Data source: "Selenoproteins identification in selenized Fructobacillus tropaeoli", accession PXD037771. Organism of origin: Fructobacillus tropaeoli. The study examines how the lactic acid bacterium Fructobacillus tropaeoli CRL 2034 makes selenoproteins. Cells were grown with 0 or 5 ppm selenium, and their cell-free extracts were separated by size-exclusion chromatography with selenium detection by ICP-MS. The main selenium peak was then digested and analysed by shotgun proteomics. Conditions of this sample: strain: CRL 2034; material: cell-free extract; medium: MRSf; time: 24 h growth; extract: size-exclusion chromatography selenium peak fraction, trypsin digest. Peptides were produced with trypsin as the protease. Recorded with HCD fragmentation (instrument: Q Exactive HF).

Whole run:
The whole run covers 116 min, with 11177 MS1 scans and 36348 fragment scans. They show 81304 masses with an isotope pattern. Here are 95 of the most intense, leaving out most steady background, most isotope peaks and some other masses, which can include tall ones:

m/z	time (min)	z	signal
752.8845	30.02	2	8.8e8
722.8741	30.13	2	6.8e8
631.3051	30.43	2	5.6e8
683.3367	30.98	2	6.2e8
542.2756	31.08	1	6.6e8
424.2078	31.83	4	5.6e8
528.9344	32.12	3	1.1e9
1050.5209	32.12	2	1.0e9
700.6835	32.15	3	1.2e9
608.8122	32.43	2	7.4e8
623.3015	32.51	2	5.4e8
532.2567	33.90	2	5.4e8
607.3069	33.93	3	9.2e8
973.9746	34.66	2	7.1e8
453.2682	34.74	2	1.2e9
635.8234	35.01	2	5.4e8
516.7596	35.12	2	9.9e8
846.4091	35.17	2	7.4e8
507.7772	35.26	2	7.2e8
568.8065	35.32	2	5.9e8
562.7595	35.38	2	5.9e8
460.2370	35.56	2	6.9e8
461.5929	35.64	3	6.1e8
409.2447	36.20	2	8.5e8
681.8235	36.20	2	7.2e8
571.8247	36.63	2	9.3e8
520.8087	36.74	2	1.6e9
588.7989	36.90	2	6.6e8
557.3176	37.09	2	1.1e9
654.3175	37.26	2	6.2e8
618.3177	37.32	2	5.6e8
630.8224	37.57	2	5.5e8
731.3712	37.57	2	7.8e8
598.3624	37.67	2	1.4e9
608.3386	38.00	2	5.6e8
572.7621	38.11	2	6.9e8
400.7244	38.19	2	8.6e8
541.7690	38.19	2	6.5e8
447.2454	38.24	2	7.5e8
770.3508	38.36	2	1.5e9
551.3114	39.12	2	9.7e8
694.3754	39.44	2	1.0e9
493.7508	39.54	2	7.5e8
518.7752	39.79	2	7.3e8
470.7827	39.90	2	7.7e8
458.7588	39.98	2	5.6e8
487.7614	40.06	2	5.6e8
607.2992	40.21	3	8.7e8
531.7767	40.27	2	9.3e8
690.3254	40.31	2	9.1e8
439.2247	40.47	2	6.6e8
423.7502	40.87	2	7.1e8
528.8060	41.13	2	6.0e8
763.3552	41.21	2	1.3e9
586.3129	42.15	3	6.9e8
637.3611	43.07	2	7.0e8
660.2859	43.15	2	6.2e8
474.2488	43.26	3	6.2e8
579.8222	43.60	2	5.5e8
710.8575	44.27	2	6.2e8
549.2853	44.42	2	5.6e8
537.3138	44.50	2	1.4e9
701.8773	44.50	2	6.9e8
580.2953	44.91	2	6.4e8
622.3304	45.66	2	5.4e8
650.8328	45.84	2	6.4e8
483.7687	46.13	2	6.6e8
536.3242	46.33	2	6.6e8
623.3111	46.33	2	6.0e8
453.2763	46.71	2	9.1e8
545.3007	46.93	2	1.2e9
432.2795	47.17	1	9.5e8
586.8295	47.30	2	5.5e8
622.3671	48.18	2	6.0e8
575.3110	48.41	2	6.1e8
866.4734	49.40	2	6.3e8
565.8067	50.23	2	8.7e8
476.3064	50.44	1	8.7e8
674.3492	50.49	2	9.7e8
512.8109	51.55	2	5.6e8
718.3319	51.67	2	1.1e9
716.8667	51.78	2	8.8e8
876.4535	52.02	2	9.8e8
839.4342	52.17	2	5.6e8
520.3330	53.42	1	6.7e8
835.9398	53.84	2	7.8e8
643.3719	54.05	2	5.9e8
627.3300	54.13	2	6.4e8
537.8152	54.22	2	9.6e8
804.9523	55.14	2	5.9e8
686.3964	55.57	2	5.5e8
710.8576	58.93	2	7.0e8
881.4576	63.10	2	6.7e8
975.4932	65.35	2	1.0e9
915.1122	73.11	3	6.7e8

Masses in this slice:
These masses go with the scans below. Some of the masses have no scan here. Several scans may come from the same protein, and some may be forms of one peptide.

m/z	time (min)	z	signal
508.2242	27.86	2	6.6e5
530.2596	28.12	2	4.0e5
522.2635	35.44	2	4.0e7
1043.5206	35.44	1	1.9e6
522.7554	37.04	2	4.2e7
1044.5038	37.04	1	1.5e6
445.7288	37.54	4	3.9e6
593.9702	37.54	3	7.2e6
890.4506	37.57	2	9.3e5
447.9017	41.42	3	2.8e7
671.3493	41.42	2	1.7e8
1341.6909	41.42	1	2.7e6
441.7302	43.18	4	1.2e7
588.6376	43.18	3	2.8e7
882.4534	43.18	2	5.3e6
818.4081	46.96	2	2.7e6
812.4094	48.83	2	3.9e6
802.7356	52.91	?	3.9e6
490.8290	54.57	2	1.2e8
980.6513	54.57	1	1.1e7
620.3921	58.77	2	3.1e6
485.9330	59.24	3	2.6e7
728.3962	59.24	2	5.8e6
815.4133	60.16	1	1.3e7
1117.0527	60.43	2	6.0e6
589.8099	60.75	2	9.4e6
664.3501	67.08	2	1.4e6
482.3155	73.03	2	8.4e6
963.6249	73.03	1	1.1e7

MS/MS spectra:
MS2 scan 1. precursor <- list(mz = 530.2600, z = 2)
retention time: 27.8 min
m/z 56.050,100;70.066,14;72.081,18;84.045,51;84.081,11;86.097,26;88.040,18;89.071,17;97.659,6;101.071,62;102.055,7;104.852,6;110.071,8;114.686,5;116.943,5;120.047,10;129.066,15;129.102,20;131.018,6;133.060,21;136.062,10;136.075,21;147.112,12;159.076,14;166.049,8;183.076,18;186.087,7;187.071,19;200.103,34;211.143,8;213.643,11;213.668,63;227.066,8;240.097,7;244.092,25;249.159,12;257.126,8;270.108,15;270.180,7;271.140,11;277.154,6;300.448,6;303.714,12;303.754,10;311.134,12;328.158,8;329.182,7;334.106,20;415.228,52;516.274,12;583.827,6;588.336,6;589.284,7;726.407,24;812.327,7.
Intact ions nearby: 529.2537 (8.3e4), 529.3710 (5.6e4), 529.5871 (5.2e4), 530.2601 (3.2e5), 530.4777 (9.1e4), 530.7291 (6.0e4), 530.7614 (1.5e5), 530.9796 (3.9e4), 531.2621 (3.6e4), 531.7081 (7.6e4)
Match: DAM(ox)PLTPNGK, secure, 99%
From: D-alanine--D-alanyl carrier protein ligase (dltA, A0ABN9YRP7)
Marked peaks:
m/z 56.050,100 <?>;70.066,14 <immonium P>;72.081,18 <?>;84.045,51 <?>;84.081,11 <immonium K-NH3>;86.097,26 <immonium L/I>;88.040,18 <a1>;89.071,17 <?>;97.659,6 <?>;101.071,62 <?>;102.055,7 <?>;104.852,6 <?>;110.071,8 <?>;114.686,5 <?>;116.943,5 <?>;120.047,10 <?>;129.066,15 <?>;129.102,20 <y1-H2O>;131.018,6 <?>;133.060,21 <?>;136.062,10 <?>;136.075,21 <?>;147.112,12 <y1>;159.076,14 <a2>;166.049,8 <?>;183.076,18 <?>;186.087,7 <?>;187.071,19 <b2>;200.103,34 <?>;211.143,8 <?>;213.643,11 <?>;213.668,63 <?>;227.066,8 <?>;240.097,7 <?>;244.092,25 <?>;249.159,12 <?>;257.126,8 <?>;270.108,15 <b3-CH4SO>;270.180,7 <?>;271.140,11 <?>;277.154,6 <?>;300.448,6 <?>;303.714,12 <?>;303.754,10 <?>;311.134,12 <?>;328.158,8 <?>;329.182,7 <?>;334.106,20 <b3>;415.228,52 <y4>;516.274,12 <y5>;583.827,6 <?>;588.336,6 <?>;589.284,7 <?>;726.407,24 <y7>;812.327,7 <?>.

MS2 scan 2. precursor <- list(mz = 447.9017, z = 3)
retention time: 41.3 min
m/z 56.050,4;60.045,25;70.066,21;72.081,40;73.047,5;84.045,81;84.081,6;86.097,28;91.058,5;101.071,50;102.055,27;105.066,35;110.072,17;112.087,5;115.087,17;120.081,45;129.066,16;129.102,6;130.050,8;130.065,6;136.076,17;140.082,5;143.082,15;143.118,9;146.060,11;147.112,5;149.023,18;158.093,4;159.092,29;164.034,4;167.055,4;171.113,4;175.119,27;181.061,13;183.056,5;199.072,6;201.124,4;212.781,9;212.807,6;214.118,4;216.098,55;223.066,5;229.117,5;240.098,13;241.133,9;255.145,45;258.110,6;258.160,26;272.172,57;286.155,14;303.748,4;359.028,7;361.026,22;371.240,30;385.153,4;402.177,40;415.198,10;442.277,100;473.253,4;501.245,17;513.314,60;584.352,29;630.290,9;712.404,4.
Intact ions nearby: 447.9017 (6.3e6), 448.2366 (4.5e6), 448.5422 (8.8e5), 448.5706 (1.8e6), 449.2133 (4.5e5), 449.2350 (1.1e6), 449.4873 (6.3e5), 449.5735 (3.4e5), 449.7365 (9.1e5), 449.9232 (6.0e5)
Match: SQWVEQAAAVPR, secure, 99%
From: D-alanine--D-alanyl carrier protein ligase (dltA, A0ABN9YRP7)
Marked peaks:
m/z 56.050,4 <?>;60.045,25 <a1>;70.066,21 <immonium P>;72.081,40 <immonium V>;73.047,5 <?>;84.045,81 <immonium E-H2O>;84.081,6 <?>;86.097,28 <?>;91.058,5 <?>;101.071,50 <immonium Q>;102.055,27 <immonium E>;105.066,35 <?>;110.072,17 <?>;112.087,5 <immonium R-NH3>;115.087,17 <AA-CO internal>;120.081,45 <?>;129.066,16 <?>;129.102,6 <?>;130.050,8 <?>;130.065,6 <?>;136.076,17 <?>;140.082,5 <?>;143.082,15 <AA internal>;143.118,9 <AV-CO internal>;146.060,11 <?>;147.112,5 <?>;149.023,18 <?>;158.093,4 <y1-NH3>;159.092,29 <immonium W>;164.034,4 <?>;167.055,4 <?>;171.113,4 <AV internal>;175.119,27 <y1>;181.061,13 <?>;183.056,5 <?>;199.072,6 <b2-NH3>;201.124,4 <VE-CO internal>;212.781,9 <?>;212.807,6 <?>;214.118,4 <AAA internal>;216.098,55 <b2>;223.066,5 <?>;229.117,5 <VE internal>;240.098,13 <EQ-H2O internal>;241.133,9 <?>;255.145,45 <y2-NH3>;258.110,6 <EQ internal>;258.160,26 <WV-CO internal>;272.172,57 <y2>;286.155,14 <WV internal>;303.748,4 <?>;359.028,7 <?>;361.026,22 <?>;371.240,30 <y3>;385.153,4 <b3-NH3>;402.177,40 <b3>;415.198,10 <WVE internal>;442.277,100 <y4>;473.253,4 <a4>;501.245,17 <b4>;513.314,60 <y5>;584.352,29 <y6>;630.290,9 <b5>;712.404,4 <y7>.

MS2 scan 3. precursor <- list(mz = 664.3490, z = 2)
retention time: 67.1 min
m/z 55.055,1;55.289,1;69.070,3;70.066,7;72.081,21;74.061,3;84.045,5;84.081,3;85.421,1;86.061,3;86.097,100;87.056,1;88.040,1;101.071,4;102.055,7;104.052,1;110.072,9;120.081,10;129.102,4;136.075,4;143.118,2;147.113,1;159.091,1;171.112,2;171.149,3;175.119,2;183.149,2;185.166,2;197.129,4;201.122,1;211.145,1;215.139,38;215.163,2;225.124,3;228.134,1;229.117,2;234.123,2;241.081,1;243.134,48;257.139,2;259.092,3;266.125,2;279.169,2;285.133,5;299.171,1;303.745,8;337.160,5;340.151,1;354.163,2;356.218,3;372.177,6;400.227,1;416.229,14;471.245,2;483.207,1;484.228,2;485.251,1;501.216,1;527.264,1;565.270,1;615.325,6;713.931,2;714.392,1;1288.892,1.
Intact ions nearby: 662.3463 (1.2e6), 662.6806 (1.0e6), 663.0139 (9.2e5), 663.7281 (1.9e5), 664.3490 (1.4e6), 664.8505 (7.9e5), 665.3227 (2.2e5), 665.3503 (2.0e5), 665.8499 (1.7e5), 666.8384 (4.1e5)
Match: IELEEVAQHFL, secure, 99%
From: D-alanine--D-alanyl carrier protein ligase (dltA, A0ABN9YRP7)
Marked peaks:
m/z 55.055,1 <?>;55.289,1 <?>;69.070,3 <?>;70.066,7 <?>;72.081,21 <immonium V>;74.061,3 <?>;84.045,5 <immonium E-H2O>;84.081,3 <?>;85.421,1 <?>;86.061,3 <?>;86.097,100 <immonium L/I>;87.056,1 <?>;88.040,1 <?>;101.071,4 <immonium Q>;102.055,7 <immonium E>;104.052,1 <?>;110.072,9 <immonium H>;120.081,10 <immonium F>;129.102,4 <?>;136.075,4 <?>;143.118,2 <VA-CO internal>;147.113,1 <?>;159.091,1 <?>;171.112,2 <VA internal>;171.149,3 <?>;175.119,2 <?>;183.149,2 <?>;185.166,2 <?>;197.129,4 <?>;201.122,1 <EV-CO internal>;211.145,1 <?>;215.139,38 <a2>;215.163,2 <?>;225.124,3 <b2-H2O>;228.134,1 <?>;229.117,2 <EV internal>;234.123,2 <?>;241.081,1 <EE-H2O internal>;243.134,48 <b2>;257.139,2 <HF-CO internal>;259.092,3 <EE internal>;266.125,2 <QH internal>;279.169,2 <y2>;285.133,5 <HF internal>;299.171,1 <VAQ internal>;303.745,8 <?>;337.160,5 <AQH internal>;340.151,1 <?>;354.163,2 <ELE-H2O internal>;356.218,3 <b3>;372.177,6 <ELE internal>;400.227,1 <?>;416.229,14 <y3>;471.245,2 <LEEV internal>;483.207,1 <?>;484.228,2 <AQHF internal>;485.251,1 <?>;501.216,1 <ELEE internal>;527.264,1 <y4-NH3>;565.270,1 <?>;615.325,6 <y5>;713.931,2 <?>;714.392,1 <y6>;1288.892,1 <?>.

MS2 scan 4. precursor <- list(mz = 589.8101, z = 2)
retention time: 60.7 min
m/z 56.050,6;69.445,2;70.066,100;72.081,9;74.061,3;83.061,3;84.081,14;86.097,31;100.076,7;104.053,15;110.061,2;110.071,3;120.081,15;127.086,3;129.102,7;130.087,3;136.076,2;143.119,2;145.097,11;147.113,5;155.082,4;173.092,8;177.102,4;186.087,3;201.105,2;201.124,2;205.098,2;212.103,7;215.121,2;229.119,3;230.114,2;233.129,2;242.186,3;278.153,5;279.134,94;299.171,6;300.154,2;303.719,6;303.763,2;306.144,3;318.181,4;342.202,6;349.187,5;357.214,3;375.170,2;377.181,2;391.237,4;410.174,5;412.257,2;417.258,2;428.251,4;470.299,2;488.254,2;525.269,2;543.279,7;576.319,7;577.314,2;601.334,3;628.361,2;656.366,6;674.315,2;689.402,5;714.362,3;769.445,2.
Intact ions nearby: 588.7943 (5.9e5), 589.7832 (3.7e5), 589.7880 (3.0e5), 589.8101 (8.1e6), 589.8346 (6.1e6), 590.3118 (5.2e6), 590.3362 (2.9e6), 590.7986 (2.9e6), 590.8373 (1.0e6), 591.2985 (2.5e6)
Match: ADLKDIIMPY, secure, 98%
From: D-alanine--D-alanyl carrier protein ligase (dltA, A0ABN9YRP7)
Marked peaks:
m/z 56.050,6 <?>;69.445,2 <?>;70.066,100 <immonium P>;72.081,9 <?>;74.061,3 <?>;83.061,3 <?>;84.081,14 <immonium K-NH3>;86.097,31 <immonium L/I>;100.076,7 <?>;104.053,15 <immonium M>;110.061,2 <?>;110.071,3 <?>;120.081,15 <?>;127.086,3 <?>;129.102,7 <?>;130.087,3 <?>;136.076,2 <immonium Y>;143.119,2 <?>;145.097,11 <?>;147.113,5 <?>;155.082,4 <?>;173.092,8 <?>;177.102,4 <?>;186.087,3 <?>;201.105,2 <?>;201.124,2 <DL-CO internal>;205.098,2 <?>;212.103,7 <?>;215.121,2 <?>;229.119,3 <DL internal>;230.114,2 <?>;233.129,2 <?>;242.186,3 <LK internal>;278.153,5 <?>;279.134,94 <y2>;299.171,6 <?>;300.154,2 <b3>;303.719,6 <?>;303.763,2 <?>;306.144,3 <?>;318.181,4 <?>;342.202,6 <DII internal>;349.187,5 <?>;357.214,3 <DLK internal>;375.170,2 <?>;377.181,2 <?>;391.237,4 <?>;410.174,5 <y3>;412.257,2 <?>;417.258,2 <?>;428.251,4 <b4>;470.299,2 <LKDI internal>;488.254,2 <?>;525.269,2 <b5-H2O>;543.279,7 <b5>;576.319,7 <?>;577.314,2 <?>;601.334,3 <?>;628.361,2 <?>;656.366,6 <b6>;674.315,2 <?>;689.402,5 <?>;714.362,3 <?>;769.445,2 <b7>.

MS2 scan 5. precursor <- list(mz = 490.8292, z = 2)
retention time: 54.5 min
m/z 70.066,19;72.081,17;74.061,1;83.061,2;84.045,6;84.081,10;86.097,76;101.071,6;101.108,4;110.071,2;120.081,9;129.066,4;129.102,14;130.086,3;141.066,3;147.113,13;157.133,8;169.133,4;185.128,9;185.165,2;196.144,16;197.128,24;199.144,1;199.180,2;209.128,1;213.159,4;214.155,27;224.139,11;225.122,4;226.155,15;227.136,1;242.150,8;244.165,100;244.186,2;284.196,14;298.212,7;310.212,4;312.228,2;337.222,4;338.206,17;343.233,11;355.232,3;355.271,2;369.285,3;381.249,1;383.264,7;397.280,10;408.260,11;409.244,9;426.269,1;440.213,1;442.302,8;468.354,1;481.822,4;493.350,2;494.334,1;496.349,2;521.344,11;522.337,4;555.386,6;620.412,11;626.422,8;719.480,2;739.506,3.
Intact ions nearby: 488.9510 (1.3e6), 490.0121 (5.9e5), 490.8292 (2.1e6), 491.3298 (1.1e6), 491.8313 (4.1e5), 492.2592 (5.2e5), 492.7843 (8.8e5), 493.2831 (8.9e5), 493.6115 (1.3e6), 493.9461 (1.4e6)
Match: QLLAIVVPK, secure, 99%
From: D-alanine--D-alanyl carrier protein ligase (dltA, A0ABN9YRP7)
Marked peaks:
m/z 70.066,19 <immonium P>;72.081,17 <immonium V>;74.061,1 <?>;83.061,2 <?>;84.045,6 <immonium Q-NH3>;84.081,10 <immonium K-NH3>;86.097,76 <immonium L/I>;101.071,6 <a1>;101.108,4 <immonium K>;110.071,2 <?>;120.081,9 <?>;129.066,4 <?>;129.102,14 <y1-H2O>;130.086,3 <y1-NH3>;141.066,3 <?>;147.113,13 <y1>;157.133,8 <LA-CO internal>;169.133,4 <VP-CO internal>;185.128,9 <LA internal>;185.165,2 <IV-CO internal>;196.144,16 <?>;197.128,24 <VP internal>;199.144,1 <VV internal>;199.180,2 <?>;209.128,1 <?>;213.159,4 <IV internal>;214.155,27 <a2>;224.139,11 <b2-H2O>;225.122,4 <b2-NH3>;226.155,15 <y2-H2O>;227.136,1 <y2-NH3>;242.150,8 <b2>;244.165,100 <y2>;244.186,2 <?>;284.196,14 <AIV internal>;298.212,7 <LLA internal>;310.212,4 <?>;312.228,2 <IVV internal>;337.222,4 <b3-H2O>;338.206,17 <b3-NH3>;343.233,11 <y3>;355.232,3 <b3>;355.271,2 <?>;369.285,3 <?>;381.249,1 <?>;383.264,7 <AIVV internal>;397.280,10 <LAIV internal>;408.260,11 <b4-H2O>;409.244,9 <b4-NH3>;426.269,1 <b4>;440.213,1 <?>;442.302,8 <y4>;468.354,1 <?>;481.822,4 <parent-H2O^2+>;493.350,2 <?>;494.334,1 <?>;496.349,2 <?>;521.344,11 <b5-H2O>;522.337,4 <?>;555.386,6 <y5>;620.412,11 <b6-H2O>;626.422,8 <y6>;719.480,2 <b7-H2O>;739.506,3 <y7>.

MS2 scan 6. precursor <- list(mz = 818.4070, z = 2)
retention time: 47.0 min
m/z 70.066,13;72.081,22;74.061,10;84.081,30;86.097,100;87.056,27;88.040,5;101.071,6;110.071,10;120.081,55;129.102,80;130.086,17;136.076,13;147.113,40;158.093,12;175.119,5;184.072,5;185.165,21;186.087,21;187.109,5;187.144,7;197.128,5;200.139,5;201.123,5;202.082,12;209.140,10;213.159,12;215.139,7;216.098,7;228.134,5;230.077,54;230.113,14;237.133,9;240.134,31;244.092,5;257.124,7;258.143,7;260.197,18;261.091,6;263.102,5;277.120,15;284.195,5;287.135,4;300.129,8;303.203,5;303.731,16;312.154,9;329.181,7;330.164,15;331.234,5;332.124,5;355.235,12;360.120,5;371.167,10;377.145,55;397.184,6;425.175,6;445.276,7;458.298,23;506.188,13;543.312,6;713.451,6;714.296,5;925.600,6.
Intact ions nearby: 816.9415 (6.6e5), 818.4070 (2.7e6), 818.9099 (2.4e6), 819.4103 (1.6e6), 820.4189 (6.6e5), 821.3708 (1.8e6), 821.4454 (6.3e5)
Match: NDFEKPMDLTNAIK, secure, 99%
From: D-alanine--D-alanyl carrier protein ligase (dltA, A0ABN9YRP7)
Marked peaks:
m/z 70.066,13 <immonium P>;72.081,22 <?>;74.061,10 <immonium T>;84.081,30 <immonium K-NH3>;86.097,100 <immonium L/I>;87.056,27 <a1>;88.040,5 <immonium D>;101.071,6 <?>;110.071,10 <?>;120.081,55 <immonium F>;129.102,80 <y1-H2O>;130.086,17 <y1-NH3>;136.076,13 <?>;147.113,40 <y1>;158.093,12 <NA-CO internal>;175.119,5 <?>;184.072,5 <?>;185.165,21 <?>;186.087,21 <NA internal>;187.109,5 <?>;187.144,7 <LT-CO internal>;197.128,5 <LT-H2O internal>;200.139,5 <?>;201.123,5 <?>;202.082,12 <a2>;209.140,10 <?>;213.159,12 <?>;215.139,7 <LT internal>;216.098,7 <TN internal>;228.134,5 <?>;230.077,54 <b2>;230.113,14 <?>;237.133,9 <?>;240.134,31 <EK-H2O internal>;244.092,5 <?>;257.124,7 <?>;258.143,7 <EK internal>;260.197,18 <y2>;261.091,6 <?>;263.102,5 <DF internal>;277.120,15 <FE internal>;284.195,5 <?>;287.135,4 <TNA internal>;300.129,8 <?>;303.203,5 <?>;303.731,16 <?>;312.154,9 <DLT-H2O internal>;329.181,7 <LTN internal>;330.164,15 <DLT internal>;331.234,5 <y3>;332.124,5 <?>;355.235,12 <?>;360.120,5 <b3-NH3>;371.167,10 <?>;377.145,55 <b3>;397.184,6 <?>;425.175,6 <?>;445.276,7 <y4>;458.298,23 <?>;506.188,13 <b4>;543.312,6 <?>;713.451,6 <?>;714.296,5 <?>;925.600,6 <?>.

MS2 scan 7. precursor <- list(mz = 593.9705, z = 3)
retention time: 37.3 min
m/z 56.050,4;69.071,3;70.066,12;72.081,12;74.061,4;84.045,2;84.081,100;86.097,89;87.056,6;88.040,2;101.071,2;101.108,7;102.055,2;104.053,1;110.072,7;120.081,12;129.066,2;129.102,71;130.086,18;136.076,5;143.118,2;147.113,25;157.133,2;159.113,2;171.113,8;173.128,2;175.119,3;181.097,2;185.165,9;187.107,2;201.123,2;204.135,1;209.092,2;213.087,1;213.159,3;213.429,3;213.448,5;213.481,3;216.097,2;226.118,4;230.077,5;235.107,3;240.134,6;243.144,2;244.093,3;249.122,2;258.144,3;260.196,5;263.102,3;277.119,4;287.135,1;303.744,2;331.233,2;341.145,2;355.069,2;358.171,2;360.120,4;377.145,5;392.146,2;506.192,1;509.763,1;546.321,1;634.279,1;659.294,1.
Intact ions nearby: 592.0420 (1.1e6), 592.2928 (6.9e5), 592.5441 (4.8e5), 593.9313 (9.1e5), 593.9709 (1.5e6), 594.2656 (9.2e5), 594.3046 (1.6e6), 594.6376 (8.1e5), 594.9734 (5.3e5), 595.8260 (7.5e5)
Compared with scan 6, this peptide measures about 144.09 Da heavier. The peaks in common include that scan's y1, y2 and y3.
Match: KNDFEKPM(ox)DLTNAIK, secure, 99%
From: D-alanine--D-alanyl carrier protein ligase (dltA, A0ABN9YRP7)
Marked peaks:
m/z 56.050,4 <?>;69.071,3 <?>;70.066,12 <immonium P>;72.081,12 <?>;74.061,4 <y1^2+>;84.045,2 <immonium E-H2O>;84.081,100 <immonium K-NH3>;86.097,89 <immonium L/I>;87.056,6 <immonium N>;88.040,2 <immonium D>;101.071,2 <?>;101.108,7 <a1>;102.055,2 <immonium E>;104.053,1 <immonium M>;110.072,7 <?>;120.081,12 <immonium F>;129.066,2 <?>;129.102,71 <y1-H2O>;130.086,18 <y1-NH3>;136.076,5 <?>;143.118,2 <?>;147.113,25 <y1>;157.133,2 <?>;159.113,2 <?>;171.113,8 <?>;173.128,2 <?>;175.119,3 <?>;181.097,2 <?>;185.165,9 <?>;187.107,2 <?>;201.123,2 <?>;204.135,1 <?>;209.092,2 <?>;213.087,1 <?>;213.159,3 <?>;213.429,3 <?>;213.448,5 <?>;213.481,3 <?>;216.097,2 <?>;226.118,4 <b2-NH3>;230.077,5 <?>;235.107,3 <?>;240.134,6 <?>;243.144,2 <b2>;244.093,3 <?>;249.122,2 <?>;258.144,3 <?>;260.196,5 <y2>;263.102,3 <?>;277.119,4 <?>;287.135,1 <TNA internal>;303.744,2 <?>;331.233,2 <y3>;341.145,2 <b3-NH3>;355.069,2 <?>;358.171,2 <b3>;360.120,4 <PM(ox)D internal>;377.145,5 <NDF internal>;392.146,2 <DFE internal>;506.192,1 <?>;509.763,1 <y9^2+>;546.321,1 <y5>;634.279,1 <b5>;659.294,1 <?>.

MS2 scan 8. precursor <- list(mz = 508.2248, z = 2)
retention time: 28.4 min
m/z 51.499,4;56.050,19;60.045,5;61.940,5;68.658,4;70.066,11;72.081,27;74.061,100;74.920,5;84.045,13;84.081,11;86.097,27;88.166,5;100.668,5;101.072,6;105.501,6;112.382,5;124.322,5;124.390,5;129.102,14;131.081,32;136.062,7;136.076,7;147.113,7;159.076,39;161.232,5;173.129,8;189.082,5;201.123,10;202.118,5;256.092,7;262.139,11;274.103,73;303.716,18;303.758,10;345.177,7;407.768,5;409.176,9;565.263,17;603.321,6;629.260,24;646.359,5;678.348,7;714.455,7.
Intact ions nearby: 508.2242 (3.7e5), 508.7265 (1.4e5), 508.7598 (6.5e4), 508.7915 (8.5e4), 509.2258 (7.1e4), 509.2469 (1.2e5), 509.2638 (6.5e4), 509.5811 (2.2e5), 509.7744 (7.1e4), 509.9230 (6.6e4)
Match: TGDLGYM(ox)DK, secure, 99%
From: D-alanine--D-alanyl carrier protein ligase (dltA, A0ABN9YRP7)
Marked peaks:
m/z 51.499,4 <?>;56.050,19 <?>;60.045,5 <?>;61.940,5 <?>;68.658,4 <?>;70.066,11 <?>;72.081,27 <?>;74.061,100 <a1>;74.920,5 <?>;84.045,13 <?>;84.081,11 <immonium K-NH3>;86.097,27 <immonium L/I>;88.166,5 <?>;100.668,5 <?>;101.072,6 <?>;105.501,6 <?>;112.382,5 <?>;124.322,5 <?>;124.390,5 <?>;129.102,14 <y1-H2O>;131.081,32 <a2>;136.062,7 <?>;136.076,7 <immonium Y>;147.113,7 <y1>;159.076,39 <b2>;161.232,5 <?>;173.129,8 <?>;189.082,5 <?>;201.123,10 <?>;202.118,5 <?>;256.092,7 <b3-H2O>;262.139,11 <y2>;274.103,73 <b3>;303.716,18 <?>;303.758,10 <?>;345.177,7 <y3-CH4SO>;407.768,5 <?>;409.176,9 <y3>;565.263,17 <y5-CH4SO>;603.321,6 <?>;629.260,24 <y5>;646.359,5 <?>;678.348,7 <y6-CH4SO>;714.455,7 <?>.

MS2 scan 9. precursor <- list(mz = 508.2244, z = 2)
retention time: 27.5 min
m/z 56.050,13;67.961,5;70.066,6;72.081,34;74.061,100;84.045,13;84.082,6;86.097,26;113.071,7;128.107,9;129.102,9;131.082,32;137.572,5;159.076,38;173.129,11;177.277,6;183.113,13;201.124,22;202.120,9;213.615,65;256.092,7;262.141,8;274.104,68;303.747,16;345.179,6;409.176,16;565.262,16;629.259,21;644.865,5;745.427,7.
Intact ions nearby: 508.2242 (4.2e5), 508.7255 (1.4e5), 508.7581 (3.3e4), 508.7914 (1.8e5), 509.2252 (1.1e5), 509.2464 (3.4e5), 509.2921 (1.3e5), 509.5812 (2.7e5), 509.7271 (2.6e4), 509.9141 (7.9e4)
The same precursor as scan 8. Recurring here: scan 8's b2, b3, y2, y3 and y5.
Match: TGDLGYM(ox)DK, secure, 99%
From: D-alanine--D-alanyl carrier protein ligase (dltA, A0ABN9YRP7)
Marked peaks:
m/z 56.050,13 <?>;67.961,5 <?>;70.066,6 <?>;72.081,34 <?>;74.061,100 <a1>;84.045,13 <?>;84.082,6 <immonium K-NH3>;86.097,26 <immonium L/I>;113.071,7 <?>;128.107,9 <?>;129.102,9 <y1-H2O>;131.082,32 <a2>;137.572,5 <?>;159.076,38 <b2>;173.129,11 <?>;177.277,6 <?>;183.113,13 <?>;201.124,22 <?>;202.120,9 <?>;213.615,65 <?>;256.092,7 <b3-H2O>;262.141,8 <y2>;274.104,68 <b3>;303.747,16 <?>;345.179,6 <y3-CH4SO>;409.176,16 <y3>;565.262,16 <y5-CH4SO>;629.259,21 <y5>;644.865,5 <?>;745.427,7 <?>.

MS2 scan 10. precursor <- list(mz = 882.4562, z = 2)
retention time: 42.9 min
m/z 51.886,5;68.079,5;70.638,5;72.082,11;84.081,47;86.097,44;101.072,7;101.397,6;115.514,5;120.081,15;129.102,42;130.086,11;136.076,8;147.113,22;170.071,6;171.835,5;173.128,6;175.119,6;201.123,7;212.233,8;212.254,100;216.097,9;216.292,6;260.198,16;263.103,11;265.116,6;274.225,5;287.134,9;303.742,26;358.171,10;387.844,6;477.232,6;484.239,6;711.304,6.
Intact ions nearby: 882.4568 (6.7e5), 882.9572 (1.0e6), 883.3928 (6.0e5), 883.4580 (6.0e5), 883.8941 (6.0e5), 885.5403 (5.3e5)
Against scan 7, this peptide measures about 15.99 Da lighter. The peaks in common include that scan's b3, y1 and y2.
Match: KNDFEKPMDLTNAIK, uncertain, 60% or something unlisted, uncertain, 40%
From: D-alanine--D-alanyl carrier protein ligase (dltA, A0ABN9YRP7), if the peptide is right
Marked peaks:
m/z 51.886,5 <?>;68.079,5 <?>;70.638,5 <?>;72.082,11 <?>;84.081,47 <immonium K-NH3>;86.097,44 <immonium L/I>;101.072,7 <?>;101.397,6 <?>;115.514,5 <?>;120.081,15 <immonium F>;129.102,42 <y1-H2O>;130.086,11 <y1-NH3>;136.076,8 <?>;147.113,22 <y1>;170.071,6 <?>;171.835,5 <?>;173.128,6 <?>;175.119,6 <?>;201.123,7 <?>;212.233,8 <?>;212.254,100 <?>;216.097,9 <?>;216.292,6 <?>;260.198,16 <y2>;263.103,11 <?>;265.116,6 <?>;274.225,5 <?>;287.134,9 <TNA internal>;303.742,26 <?>;358.171,10 <b3>;387.844,6 <?>;477.232,6 <?>;484.239,6 <?>;711.304,6 <?>.

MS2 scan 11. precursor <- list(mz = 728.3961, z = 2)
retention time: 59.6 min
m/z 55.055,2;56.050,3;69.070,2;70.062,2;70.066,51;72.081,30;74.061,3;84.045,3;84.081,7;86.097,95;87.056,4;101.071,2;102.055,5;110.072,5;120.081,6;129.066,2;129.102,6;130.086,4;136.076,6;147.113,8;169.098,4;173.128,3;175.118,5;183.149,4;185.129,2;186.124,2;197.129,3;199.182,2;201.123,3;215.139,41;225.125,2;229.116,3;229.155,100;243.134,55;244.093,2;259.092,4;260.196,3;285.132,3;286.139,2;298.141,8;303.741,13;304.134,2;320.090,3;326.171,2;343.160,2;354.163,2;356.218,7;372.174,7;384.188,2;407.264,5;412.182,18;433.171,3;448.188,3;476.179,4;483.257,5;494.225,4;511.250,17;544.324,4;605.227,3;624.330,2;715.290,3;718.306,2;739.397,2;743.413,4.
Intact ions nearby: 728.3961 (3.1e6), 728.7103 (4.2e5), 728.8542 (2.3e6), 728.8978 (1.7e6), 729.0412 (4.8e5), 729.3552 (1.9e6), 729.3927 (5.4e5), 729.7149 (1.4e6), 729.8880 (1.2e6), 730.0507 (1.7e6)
Compared with scan 3, this peptide measures about 128.09 Da heavier. The peaks in common include scan 3's b2 and b3. Shifted by that mass: scan 3's y2 to 407.264 (y3 here), y3 to 544.324 (y4 here), y5 to 743.413 (y6 here).
Match: IELEEVAQHFLK, secure, 99%
From: D-alanine--D-alanyl carrier protein ligase (dltA, A0ABN9YRP7)
Marked peaks:
m/z 55.055,2 <?>;56.050,3 <?>;69.070,2 <?>;70.062,2 <?>;70.066,51 <?>;72.081,30 <immonium V>;74.061,3 <?>;84.045,3 <immonium E-H2O>;84.081,7 <immonium K-NH3>;86.097,95 <immonium L/I>;87.056,4 <?>;101.071,2 <immonium Q>;102.055,5 <immonium E>;110.072,5 <immonium H>;120.081,6 <immonium F>;129.066,2 <?>;129.102,6 <y1-H2O>;130.086,4 <y1-NH3>;136.076,6 <?>;147.113,8 <y1>;169.098,4 <?>;173.128,3 <?>;175.118,5 <?>;183.149,4 <?>;185.129,2 <?>;186.124,2 <?>;197.129,3 <?>;199.182,2 <?>;201.123,3 <EV-CO internal>;215.139,41 <a2>;225.125,2 <b2-H2O>;229.116,3 <EV internal>;229.155,100 <?>;243.134,55 <b2>;244.093,2 <?>;259.092,4 <EE internal>;260.196,3 <y2>;285.132,3 <HF internal>;286.139,2 <?>;298.141,8 <?>;303.741,13 <?>;304.134,2 <?>;320.090,3 <?>;326.171,2 <?>;343.160,2 <?>;354.163,2 <ELE-H2O internal>;356.218,7 <b3>;372.174,7 <ELE internal>;384.188,2 <?>;407.264,5 <y3>;412.182,18 <?>;433.171,3 <?>;448.188,3 <?>;476.179,4 <?>;483.257,5 <?>;494.225,4 <?>;511.250,17 <?>;544.324,4 <y4>;605.227,3 <?>;624.330,2 <?>;715.290,3 <?>;718.306,2 <?>;739.397,2 <?>;743.413,4 <y6>.

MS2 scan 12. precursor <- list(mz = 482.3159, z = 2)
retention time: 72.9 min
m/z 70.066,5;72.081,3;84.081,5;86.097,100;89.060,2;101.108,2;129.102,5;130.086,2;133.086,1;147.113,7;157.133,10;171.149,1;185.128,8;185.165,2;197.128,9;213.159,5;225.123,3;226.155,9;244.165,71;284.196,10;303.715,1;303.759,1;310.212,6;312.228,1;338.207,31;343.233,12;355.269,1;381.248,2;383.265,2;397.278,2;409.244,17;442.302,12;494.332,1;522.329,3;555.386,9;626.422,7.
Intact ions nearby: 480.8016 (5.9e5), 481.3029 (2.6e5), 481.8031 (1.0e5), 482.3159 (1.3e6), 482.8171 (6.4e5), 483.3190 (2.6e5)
Compared with scan 5, this peptide measures about 17.03 Da lighter. Shared peaks include scan 5's y1, y2, y3, y4, y5 and y6. Moved by the same mass: scan 5's b2 to 225.123, b3 to 338.207, b4 to 409.244.
Match: (pyro)-QLLAIVVPK, secure, 99%
From: D-alanine--D-alanyl carrier protein ligase (dltA, A0ABN9YRP7)
Marked peaks:
m/z 70.066,5 <immonium P>;72.081,3 <immonium V>;84.081,5 <immonium K-NH3>;86.097,100 <immonium L/I>;89.060,2 <?>;101.108,2 <immonium K>;129.102,5 <y1-H2O>;130.086,2 <y1-NH3>;133.086,1 <?>;147.113,7 <y1>;157.133,10 <LA-CO internal>;171.149,1 <?>;185.128,8 <LA internal>;185.165,2 <IV-CO internal>;197.128,9 <a2>;213.159,5 <IV internal>;225.123,3 <b2>;226.155,9 <y2-H2O>;244.165,71 <y2>;284.196,10 <AIV internal>;303.715,1 <?>;303.759,1 <?>;310.212,6 <a3>;312.228,1 <IVV internal>;338.207,31 <b3>;343.233,12 <y3>;355.269,1 <?>;381.248,2 <a4>;383.265,2 <AIVV internal>;397.278,2 <LAIV internal>;409.244,17 <b4>;442.302,12 <y4>;494.332,1 <a5>;522.329,3 <b5>;555.386,9 <y5>;626.422,7 <y6>.

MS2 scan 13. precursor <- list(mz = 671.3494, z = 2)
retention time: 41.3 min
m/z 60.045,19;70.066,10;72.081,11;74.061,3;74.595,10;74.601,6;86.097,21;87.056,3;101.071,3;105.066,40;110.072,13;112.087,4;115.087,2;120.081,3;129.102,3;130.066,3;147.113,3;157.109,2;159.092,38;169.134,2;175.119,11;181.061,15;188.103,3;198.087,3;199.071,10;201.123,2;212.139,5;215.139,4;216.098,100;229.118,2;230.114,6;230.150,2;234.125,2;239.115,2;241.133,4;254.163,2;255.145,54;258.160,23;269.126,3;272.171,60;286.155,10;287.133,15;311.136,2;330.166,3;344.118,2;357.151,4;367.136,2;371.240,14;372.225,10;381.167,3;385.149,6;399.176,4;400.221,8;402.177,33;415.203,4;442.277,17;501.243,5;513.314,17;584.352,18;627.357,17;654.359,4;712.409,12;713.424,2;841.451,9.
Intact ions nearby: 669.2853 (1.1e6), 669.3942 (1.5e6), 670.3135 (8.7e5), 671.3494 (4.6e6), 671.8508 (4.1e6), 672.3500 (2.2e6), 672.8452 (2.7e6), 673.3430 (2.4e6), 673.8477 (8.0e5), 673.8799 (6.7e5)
The same neutral mass as scan 2, in a different charge state and at about the same time. Shared peaks include that scan's b4, y1, y2, y3, y4, y5, y6 and y7.
Match: SQWVEQAAAVPR, secure, 99%
From: D-alanine--D-alanyl carrier protein ligase (dltA, A0ABN9YRP7)
Marked peaks:
m/z 60.045,19 <a1>;70.066,10 <immonium P>;72.081,11 <immonium V>;74.061,3 <?>;74.595,10 <?>;74.601,6 <?>;86.097,21 <?>;87.056,3 <?>;101.071,3 <immonium Q>;105.066,40 <?>;110.072,13 <?>;112.087,4 <immonium R-NH3>;115.087,2 <?>;120.081,3 <?>;129.102,3 <?>;130.066,3 <?>;147.113,3 <?>;157.109,2 <y1-H2O>;159.092,38 <immonium W>;169.134,2 <?>;175.119,11 <y1>;181.061,15 <?>;188.103,3 <a2>;198.087,3 <b2-H2O>;199.071,10 <b2-NH3>;201.123,2 <VE-CO internal>;212.139,5 <?>;215.139,4 <?>;216.098,100 <b2>;229.118,2 <VE internal>;230.114,6 <?>;230.150,2 <?>;234.125,2 <?>;239.115,2 <?>;241.133,4 <?>;254.163,2 <y2-H2O>;255.145,54 <y2-NH3>;258.160,23 <WV-CO internal>;269.126,3 <?>;272.171,60 <y2>;286.155,10 <WV internal>;287.133,15 <?>;311.136,2 <?>;330.166,3 <?>;344.118,2 <?>;357.151,4 <?>;367.136,2 <?>;371.240,14 <y3>;372.225,10 <?>;381.167,3 <?>;385.149,6 <b3-NH3>;399.176,4 <?>;400.221,8 <?>;402.177,33 <b3>;415.203,4 <?>;442.277,17 <y4>;501.243,5 <b4>;513.314,17 <y5>;584.352,18 <y6>;627.357,17 <?>;654.359,4 <?>;712.409,12 <y7>;713.424,2 <?>;841.451,9 <y8>.

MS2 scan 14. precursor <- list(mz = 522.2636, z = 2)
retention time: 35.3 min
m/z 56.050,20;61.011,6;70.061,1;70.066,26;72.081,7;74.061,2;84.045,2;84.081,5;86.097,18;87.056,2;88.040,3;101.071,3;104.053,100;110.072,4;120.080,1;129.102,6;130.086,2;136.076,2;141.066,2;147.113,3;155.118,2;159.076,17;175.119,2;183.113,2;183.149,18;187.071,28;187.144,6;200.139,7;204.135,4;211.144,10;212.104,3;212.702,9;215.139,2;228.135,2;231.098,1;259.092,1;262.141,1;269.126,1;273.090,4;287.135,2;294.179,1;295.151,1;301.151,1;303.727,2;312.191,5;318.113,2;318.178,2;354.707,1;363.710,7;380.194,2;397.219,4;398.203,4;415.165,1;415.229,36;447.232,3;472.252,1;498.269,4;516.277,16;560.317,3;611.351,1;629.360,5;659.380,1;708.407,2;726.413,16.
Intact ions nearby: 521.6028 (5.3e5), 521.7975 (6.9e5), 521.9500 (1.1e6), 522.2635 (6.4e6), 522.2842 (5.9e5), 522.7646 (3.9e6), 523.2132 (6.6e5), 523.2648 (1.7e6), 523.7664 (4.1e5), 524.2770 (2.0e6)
Compared with scan 1, the neutral mass is about 15.99 Da lighter. Recurring here: that scan's b2, y1, y4, y5 and y7. Shifted by that mass: that scan's b3 to 318.113.
Match: DAMPLTPNGK, secure, 99%
From: D-alanine--D-alanyl carrier protein ligase (dltA, A0ABN9YRP7)
Marked peaks:
m/z 56.050,20 <?>;61.011,6 <?>;70.061,1 <?>;70.066,26 <immonium P>;72.081,7 <?>;74.061,2 <immonium T>;84.045,2 <?>;84.081,5 <immonium K-NH3>;86.097,18 <immonium L/I>;87.056,2 <immonium N>;88.040,3 <a1>;101.071,3 <?>;104.053,100 <immonium M>;110.072,4 <?>;120.080,1 <?>;129.102,6 <y1-H2O>;130.086,2 <y1-NH3>;136.076,2 <?>;141.066,2 <?>;147.113,3 <y1>;155.118,2 <?>;159.076,17 <a2>;175.119,2 <?>;183.113,2 <?>;183.149,18 <PL-CO internal>;187.071,28 <b2>;187.144,6 <LT-CO internal>;200.139,7 <?>;204.135,4 <y2>;211.144,10 <PL internal>;212.104,3 <PN internal>;212.702,9 <?>;215.139,2 <LT internal>;228.135,2 <?>;231.098,1 <?>;259.092,1 <?>;262.141,1 <?>;269.126,1 <PNG internal>;273.090,4 <?>;287.135,2 <?>;294.179,1 <PLT-H2O internal>;295.151,1 <?>;301.151,1 <y3-NH3>;303.727,2 <?>;312.191,5 <PLT internal>;318.113,2 <b3>;318.178,2 <y3>;354.707,1 <y7-H2O^2+>;363.710,7 <y7^2+>;380.194,2 <?>;397.219,4 <y4-H2O>;398.203,4 <y4-NH3>;415.165,1 <b4>;415.229,36 <y4>;447.232,3 <?>;472.252,1 <?>;498.269,4 <y5-H2O>;516.277,16 <y5>;560.317,3 <?>;611.351,1 <y6-H2O>;629.360,5 <y6>;659.380,1 <?>;708.407,2 <y7-H2O>;726.413,16 <y7>.

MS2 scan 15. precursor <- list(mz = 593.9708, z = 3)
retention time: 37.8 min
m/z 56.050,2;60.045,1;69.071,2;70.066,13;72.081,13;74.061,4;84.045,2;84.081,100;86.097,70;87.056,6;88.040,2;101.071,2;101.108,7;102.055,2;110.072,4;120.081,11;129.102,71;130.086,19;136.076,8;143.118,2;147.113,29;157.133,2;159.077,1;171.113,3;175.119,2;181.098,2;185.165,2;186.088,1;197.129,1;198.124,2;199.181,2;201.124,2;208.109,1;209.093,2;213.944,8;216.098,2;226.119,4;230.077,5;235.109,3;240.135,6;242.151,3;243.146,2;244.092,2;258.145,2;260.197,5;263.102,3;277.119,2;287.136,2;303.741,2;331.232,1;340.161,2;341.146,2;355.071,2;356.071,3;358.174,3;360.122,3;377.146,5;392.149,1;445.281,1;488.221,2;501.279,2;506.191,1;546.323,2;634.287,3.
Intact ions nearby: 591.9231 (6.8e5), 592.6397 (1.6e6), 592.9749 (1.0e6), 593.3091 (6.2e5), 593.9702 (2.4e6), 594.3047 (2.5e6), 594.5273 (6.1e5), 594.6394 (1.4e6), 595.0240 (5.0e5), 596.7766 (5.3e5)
Same precursor as scan 7 and at about the same time. The peaks in common include scan 7's b2, b3, b5, y1, y1^2+, y2, y3 and y5.
Match: KNDFEKPM(ox)DLTNAIK, secure, 99%
From: D-alanine--D-alanyl carrier protein ligase (dltA, A0ABN9YRP7)
Marked peaks:
m/z 56.050,2 <?>;60.045,1 <?>;69.071,2 <?>;70.066,13 <immonium P>;72.081,13 <?>;74.061,4 <y1^2+>;84.045,2 <immonium E-H2O>;84.081,100 <immonium K-NH3>;86.097,70 <immonium L/I>;87.056,6 <immonium N>;88.040,2 <immonium D>;101.071,2 <?>;101.108,7 <a1>;102.055,2 <immonium E>;110.072,4 <?>;120.081,11 <immonium F>;129.102,71 <y1-H2O>;130.086,19 <y1-NH3>;136.076,8 <?>;143.118,2 <?>;147.113,29 <y1>;157.133,2 <?>;159.077,1 <?>;171.113,3 <?>;175.119,2 <?>;181.098,2 <?>;185.165,2 <?>;186.088,1 <?>;197.129,1 <?>;198.124,2 <?>;199.181,2 <?>;201.124,2 <?>;208.109,1 <?>;209.093,2 <?>;213.944,8 <?>;216.098,2 <?>;226.119,4 <b2-NH3>;230.077,5 <?>;235.109,3 <?>;240.135,6 <?>;242.151,3 <?>;243.146,2 <b2>;244.092,2 <?>;258.145,2 <?>;260.197,5 <y2>;263.102,3 <?>;277.119,2 <?>;287.136,2 <TNA internal>;303.741,2 <?>;331.232,1 <y3>;340.161,2 <b3-H2O>;341.146,2 <b3-NH3>;355.071,2 <?>;356.071,3 <?>;358.174,3 <b3>;360.122,3 <PM(ox)D internal>;377.146,5 <NDF internal>;392.149,1 <DFE internal>;445.281,1 <y4>;488.221,2 <b4-NH3>;501.279,2 <?>;506.191,1 <NDFE internal>;546.323,2 <y5>;634.287,3 <b5>.

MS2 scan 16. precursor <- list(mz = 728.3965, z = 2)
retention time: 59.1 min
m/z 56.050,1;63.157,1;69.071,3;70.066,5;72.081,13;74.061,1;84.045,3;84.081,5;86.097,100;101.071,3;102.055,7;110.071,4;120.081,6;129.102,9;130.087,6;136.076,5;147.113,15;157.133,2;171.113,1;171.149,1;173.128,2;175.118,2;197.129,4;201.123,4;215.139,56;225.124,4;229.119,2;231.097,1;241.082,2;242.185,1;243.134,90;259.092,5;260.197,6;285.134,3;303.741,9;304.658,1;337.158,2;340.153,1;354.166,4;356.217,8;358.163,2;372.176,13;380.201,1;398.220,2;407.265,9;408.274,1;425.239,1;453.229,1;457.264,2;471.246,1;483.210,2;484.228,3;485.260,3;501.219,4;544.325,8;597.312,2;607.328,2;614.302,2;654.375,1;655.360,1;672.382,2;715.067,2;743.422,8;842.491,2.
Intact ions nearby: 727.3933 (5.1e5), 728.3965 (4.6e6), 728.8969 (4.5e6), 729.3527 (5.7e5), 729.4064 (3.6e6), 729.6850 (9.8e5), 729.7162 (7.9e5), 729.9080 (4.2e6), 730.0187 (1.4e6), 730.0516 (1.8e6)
The same precursor as scan 11. Shared peaks include that scan's b2, b3, y1, y2, y3, y4 and y6.
Match: IELEEVAQHFLK, secure, 99%
From: D-alanine--D-alanyl carrier protein ligase (dltA, A0ABN9YRP7)
Marked peaks:
m/z 56.050,1 <?>;63.157,1 <?>;69.071,3 <?>;70.066,5 <?>;72.081,13 <immonium V>;74.061,1 <?>;84.045,3 <immonium E-H2O>;84.081,5 <immonium K-NH3>;86.097,100 <immonium L/I>;101.071,3 <immonium Q>;102.055,7 <immonium E>;110.071,4 <immonium H>;120.081,6 <immonium F>;129.102,9 <y1-H2O>;130.087,6 <y1-NH3>;136.076,5 <?>;147.113,15 <y1>;157.133,2 <?>;171.113,1 <VA internal>;171.149,1 <?>;173.128,2 <?>;175.118,2 <?>;197.129,4 <?>;201.123,4 <EV-CO internal>;215.139,56 <a2>;225.124,4 <b2-H2O>;229.119,2 <EV internal>;231.097,1 <EE-CO internal>;241.082,2 <EE-H2O internal>;242.185,1 <y2-H2O>;243.134,90 <b2>;259.092,5 <EE internal>;260.197,6 <y2>;285.134,3 <HF internal>;303.741,9 <?>;304.658,1 <?>;337.158,2 <?>;340.153,1 <?>;354.166,4 <ELE-H2O internal>;356.217,8 <b3>;358.163,2 <EEV internal>;372.176,13 <ELE internal>;380.201,1 <?>;398.220,2 <HFL internal>;407.265,9 <y3>;408.274,1 <?>;425.239,1 <?>;453.229,1 <?>;457.264,2 <a4>;471.246,1 <LEEV internal>;483.210,2 <?>;484.228,3 <AQHF internal>;485.260,3 <b4>;501.219,4 <ELEE internal>;544.325,8 <y4>;597.312,2 <?>;607.328,2 <y10^2+>;614.302,2 <b5>;654.375,1 <?>;655.360,1 <y5-NH3>;672.382,2 <y5>;715.067,2 <?>;743.422,8 <y6>;842.491,2 <y7>.

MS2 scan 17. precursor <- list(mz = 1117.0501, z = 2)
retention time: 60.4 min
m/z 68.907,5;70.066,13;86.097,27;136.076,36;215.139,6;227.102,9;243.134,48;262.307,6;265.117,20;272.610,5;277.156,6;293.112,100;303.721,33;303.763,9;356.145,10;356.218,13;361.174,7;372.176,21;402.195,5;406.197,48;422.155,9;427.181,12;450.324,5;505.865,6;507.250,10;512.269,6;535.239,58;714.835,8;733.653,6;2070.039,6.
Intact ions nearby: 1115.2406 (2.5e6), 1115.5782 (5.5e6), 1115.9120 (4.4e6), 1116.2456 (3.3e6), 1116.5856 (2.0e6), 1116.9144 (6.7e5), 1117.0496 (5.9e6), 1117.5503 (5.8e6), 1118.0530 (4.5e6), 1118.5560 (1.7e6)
Match: YEELQQTAGRHGDDLRNTK isolated at M+2, uncertain, 50% or something unlisted, uncertain, 50%
From: Keratin, type II cytoskeletal 5 (KRT5, P13647, Homo sapiens) (or a close relative), a common contaminant, if the peptide is right
Marked peaks:
m/z 68.907,5 <?>;70.066,13 <?>;86.097,27 <immonium L/I>;136.076,36 <immonium Y>;215.139,6 <EL-CO internal>;227.102,9 <?>;243.134,48 <EL internal>;262.307,6 <?>;265.117,20 <a2>;272.610,5 <?>;277.156,6 <?>;293.112,100 <b2>;303.721,33 <?>;303.763,9 <?>;356.145,10 <?>;356.218,13 <?>;361.174,7 <?>;372.176,21 <EEL internal>;402.195,5 <?>;406.197,48 <?>;422.155,9 <b3>;427.181,12 <?>;450.324,5 <?>;505.865,6 <?>;507.250,10 <?>;512.269,6 <?>;535.239,58 <b4>;714.835,8 <?>;733.653,6 <?>;2070.039,6 <?>.

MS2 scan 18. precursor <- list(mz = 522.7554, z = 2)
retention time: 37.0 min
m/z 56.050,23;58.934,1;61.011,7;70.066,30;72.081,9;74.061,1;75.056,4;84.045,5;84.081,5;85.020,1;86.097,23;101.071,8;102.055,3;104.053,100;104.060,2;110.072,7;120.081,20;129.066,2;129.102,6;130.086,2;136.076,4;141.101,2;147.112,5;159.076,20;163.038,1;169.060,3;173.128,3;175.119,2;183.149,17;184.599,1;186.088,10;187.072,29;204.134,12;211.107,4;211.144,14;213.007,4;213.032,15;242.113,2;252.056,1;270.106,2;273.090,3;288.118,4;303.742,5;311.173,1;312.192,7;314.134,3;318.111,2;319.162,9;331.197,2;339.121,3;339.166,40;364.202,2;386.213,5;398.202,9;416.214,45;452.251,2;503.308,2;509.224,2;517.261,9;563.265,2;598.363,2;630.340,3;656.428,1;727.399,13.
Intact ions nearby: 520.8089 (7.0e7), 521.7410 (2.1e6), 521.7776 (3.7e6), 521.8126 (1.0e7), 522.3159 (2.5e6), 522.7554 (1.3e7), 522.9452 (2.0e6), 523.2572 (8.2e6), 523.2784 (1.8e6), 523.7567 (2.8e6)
Against scan 14, the neutral mass is about 0.98 Da heavier. Recurring here: that scan's b2, b3, y1 and y2. Moved by the same mass: scan 14's y3 to 319.162, y4 to 416.214, y5 to 517.261, y6 to 630.340, y7 to 727.399.
Match: DAMPLTPN(deam)GK, secure, 99%
From: D-alanine--D-alanyl carrier protein ligase (dltA, A0ABN9YRP7)
Marked peaks:
m/z 56.050,23 <?>;58.934,1 <?>;61.011,7 <?>;70.066,30 <immonium P>;72.081,9 <?>;74.061,1 <immonium T>;75.056,4 <?>;84.045,5 <?>;84.081,5 <immonium K-NH3>;85.020,1 <?>;86.097,23 <immonium L/I>;101.071,8 <?>;102.055,3 <?>;104.053,100 <immonium M>;104.060,2 <?>;110.072,7 <?>;120.081,20 <?>;129.066,2 <?>;129.102,6 <y1-H2O>;130.086,2 <y1-NH3>;136.076,4 <?>;141.101,2 <?>;147.112,5 <y1>;159.076,20 <a2>;163.038,1 <?>;169.060,3 <b2-H2O>;173.128,3 <?>;175.119,2 <?>;183.149,17 <PL-CO internal>;184.599,1 <?>;186.088,10 <?>;187.072,29 <b2>;204.134,12 <y2>;211.107,4 <?>;211.144,14 <PL internal>;213.007,4 <?>;213.032,15 <?>;242.113,2 <?>;252.056,1 <?>;270.106,2 <PN(deam)G internal>;273.090,3 <?>;288.118,4 <?>;303.742,5 <?>;311.173,1 <?>;312.192,7 <PLT internal>;314.134,3 <TPN(deam) internal>;318.111,2 <b3>;319.162,9 <y3>;331.197,2 <?>;339.121,3 <?>;339.166,40 <?>;364.202,2 <y7^2+>;386.213,5 <?>;398.202,9 <y4-H2O>;416.214,45 <y4>;452.251,2 <?>;503.308,2 <?>;509.224,2 <?>;517.261,9 <y5>;563.265,2 <?>;598.363,2 <?>;630.340,3 <y6>;656.428,1 <?>;727.399,13 <y7>.

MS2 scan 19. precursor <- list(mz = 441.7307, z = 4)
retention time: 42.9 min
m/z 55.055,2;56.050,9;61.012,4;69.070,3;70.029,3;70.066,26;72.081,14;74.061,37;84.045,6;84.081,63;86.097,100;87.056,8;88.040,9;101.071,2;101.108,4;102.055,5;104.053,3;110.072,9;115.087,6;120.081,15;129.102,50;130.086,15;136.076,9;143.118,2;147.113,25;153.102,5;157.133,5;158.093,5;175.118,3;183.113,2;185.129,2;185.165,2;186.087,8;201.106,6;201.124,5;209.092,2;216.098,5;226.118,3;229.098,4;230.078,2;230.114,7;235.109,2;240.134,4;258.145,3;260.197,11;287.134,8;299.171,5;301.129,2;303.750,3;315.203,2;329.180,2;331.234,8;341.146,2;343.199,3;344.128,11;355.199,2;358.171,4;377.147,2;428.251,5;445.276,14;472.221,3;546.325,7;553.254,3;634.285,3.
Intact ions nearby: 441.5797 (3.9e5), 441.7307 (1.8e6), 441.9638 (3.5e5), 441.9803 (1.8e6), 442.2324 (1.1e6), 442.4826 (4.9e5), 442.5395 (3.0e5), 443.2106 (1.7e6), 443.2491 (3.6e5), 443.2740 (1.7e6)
Against scan 7, the neutral mass is about 16.00 Da lighter. Recurring here: that scan's b3, b5, y1, y1^2+, y2, y3 and y5.
Match: KNDFEKPMDLTNAIK, secure, 99%
From: D-alanine--D-alanyl carrier protein ligase (dltA, A0ABN9YRP7)
Marked peaks:
m/z 55.055,2 <?>;56.050,9 <?>;61.012,4 <?>;69.070,3 <?>;70.029,3 <?>;70.066,26 <immonium P>;72.081,14 <?>;74.061,37 <y1^2+>;84.045,6 <immonium E-H2O>;84.081,63 <immonium K-NH3>;86.097,100 <immonium L/I>;87.056,8 <immonium N>;88.040,9 <immonium D>;101.071,2 <?>;101.108,4 <a1>;102.055,5 <immonium E>;104.053,3 <immonium M>;110.072,9 <?>;115.087,6 <?>;120.081,15 <immonium F>;129.102,50 <y1-H2O>;130.086,15 <y1-NH3>;136.076,9 <?>;143.118,2 <?>;147.113,25 <y1>;153.102,5 <?>;157.133,5 <AI-CO internal>;158.093,5 <NA-CO internal>;175.118,3 <?>;183.113,2 <?>;185.129,2 <AI internal>;185.165,2 <?>;186.087,8 <NA internal>;201.106,6 <?>;201.124,5 <?>;209.092,2 <?>;216.098,5 <TN internal>;226.118,3 <b2-NH3>;229.098,4 <?>;230.078,2 <ND internal>;230.114,7 <?>;235.109,2 <?>;240.134,4 <EK-H2O internal>;258.145,3 <EK internal>;260.197,11 <y2>;287.134,8 <TNA internal>;299.171,5 <NAI internal>;301.129,2 <?>;303.750,3 <?>;315.203,2 <?>;329.180,2 <LTN internal>;331.234,8 <y3>;341.146,2 <b3-NH3>;343.199,3 <?>;344.128,11 <PMD internal>;355.199,2 <EKP internal>;358.171,4 <b3>;377.147,2 <NDF internal>;428.251,5 <y4-NH3>;445.276,14 <y4>;472.221,3 <KPMD internal>;546.325,7 <y5>;553.254,3 <b9^2+>;634.285,3 <b5>.

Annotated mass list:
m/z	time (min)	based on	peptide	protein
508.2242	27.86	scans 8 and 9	TGDLGYM(ox)DK	dltA
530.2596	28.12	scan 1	DAM(ox)PLTPNGK	dltA
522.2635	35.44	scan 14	DAMPLTPNGK	dltA
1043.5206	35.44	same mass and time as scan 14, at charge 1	DAMPLTPNGK	dltA
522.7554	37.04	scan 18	DAMPLTPN(deam)GK	dltA
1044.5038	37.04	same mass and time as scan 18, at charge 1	DAMPLTPN(deam)GK	dltA
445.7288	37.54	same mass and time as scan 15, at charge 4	KNDFEKPM(ox)DLTNAIK	dltA
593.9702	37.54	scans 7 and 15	KNDFEKPM(ox)DLTNAIK	dltA
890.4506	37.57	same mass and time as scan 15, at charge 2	KNDFEKPM(ox)DLTNAIK	dltA
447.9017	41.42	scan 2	SQWVEQAAAVPR	dltA
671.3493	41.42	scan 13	SQWVEQAAAVPR	dltA
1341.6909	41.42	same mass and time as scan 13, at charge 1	SQWVEQAAAVPR	dltA
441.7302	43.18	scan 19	KNDFEKPMDLTNAIK	dltA
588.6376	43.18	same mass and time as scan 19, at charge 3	KNDFEKPMDLTNAIK	dltA
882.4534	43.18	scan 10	KNDFEKPMDLTNAIK (uncertain)	dltA, if the peptide is right
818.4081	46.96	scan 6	NDFEKPMDLTNAIK	dltA
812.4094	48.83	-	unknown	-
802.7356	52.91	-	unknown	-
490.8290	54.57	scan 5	QLLAIVVPK	dltA
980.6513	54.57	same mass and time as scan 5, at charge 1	QLLAIVVPK	dltA
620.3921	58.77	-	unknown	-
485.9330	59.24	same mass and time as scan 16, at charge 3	IELEEVAQHFLK	dltA
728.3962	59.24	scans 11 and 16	IELEEVAQHFLK	dltA
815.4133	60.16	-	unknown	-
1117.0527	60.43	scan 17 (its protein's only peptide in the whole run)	YEELQQTAGRHGDDLRNTK isolated at M+2 (uncertain)	KRT5 of Homo sapiens (or a close relative), a contaminant, if the peptide is right (rests on one peptide)
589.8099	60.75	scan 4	ADLKDIIMPY	dltA
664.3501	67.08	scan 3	IELEEVAQHFL	dltA
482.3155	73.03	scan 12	(pyro)-QLLAIVVPK	dltA
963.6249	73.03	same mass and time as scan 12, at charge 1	(pyro)-QLLAIVVPK	dltA

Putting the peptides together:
- Scans 1, 2, 3, 4, 5, 6, 7, 8, 9, 11, 12, 13, 14, 15, 16, 18 and 19: 9 peptides of D-alanine--D-alanyl carrier protein ligase (dltA, A0ABN9YRP7). These scans cover residues 382-390, 411-434, 443-476 and 486-495 of its 509 residues. Scan 10 may belong here too.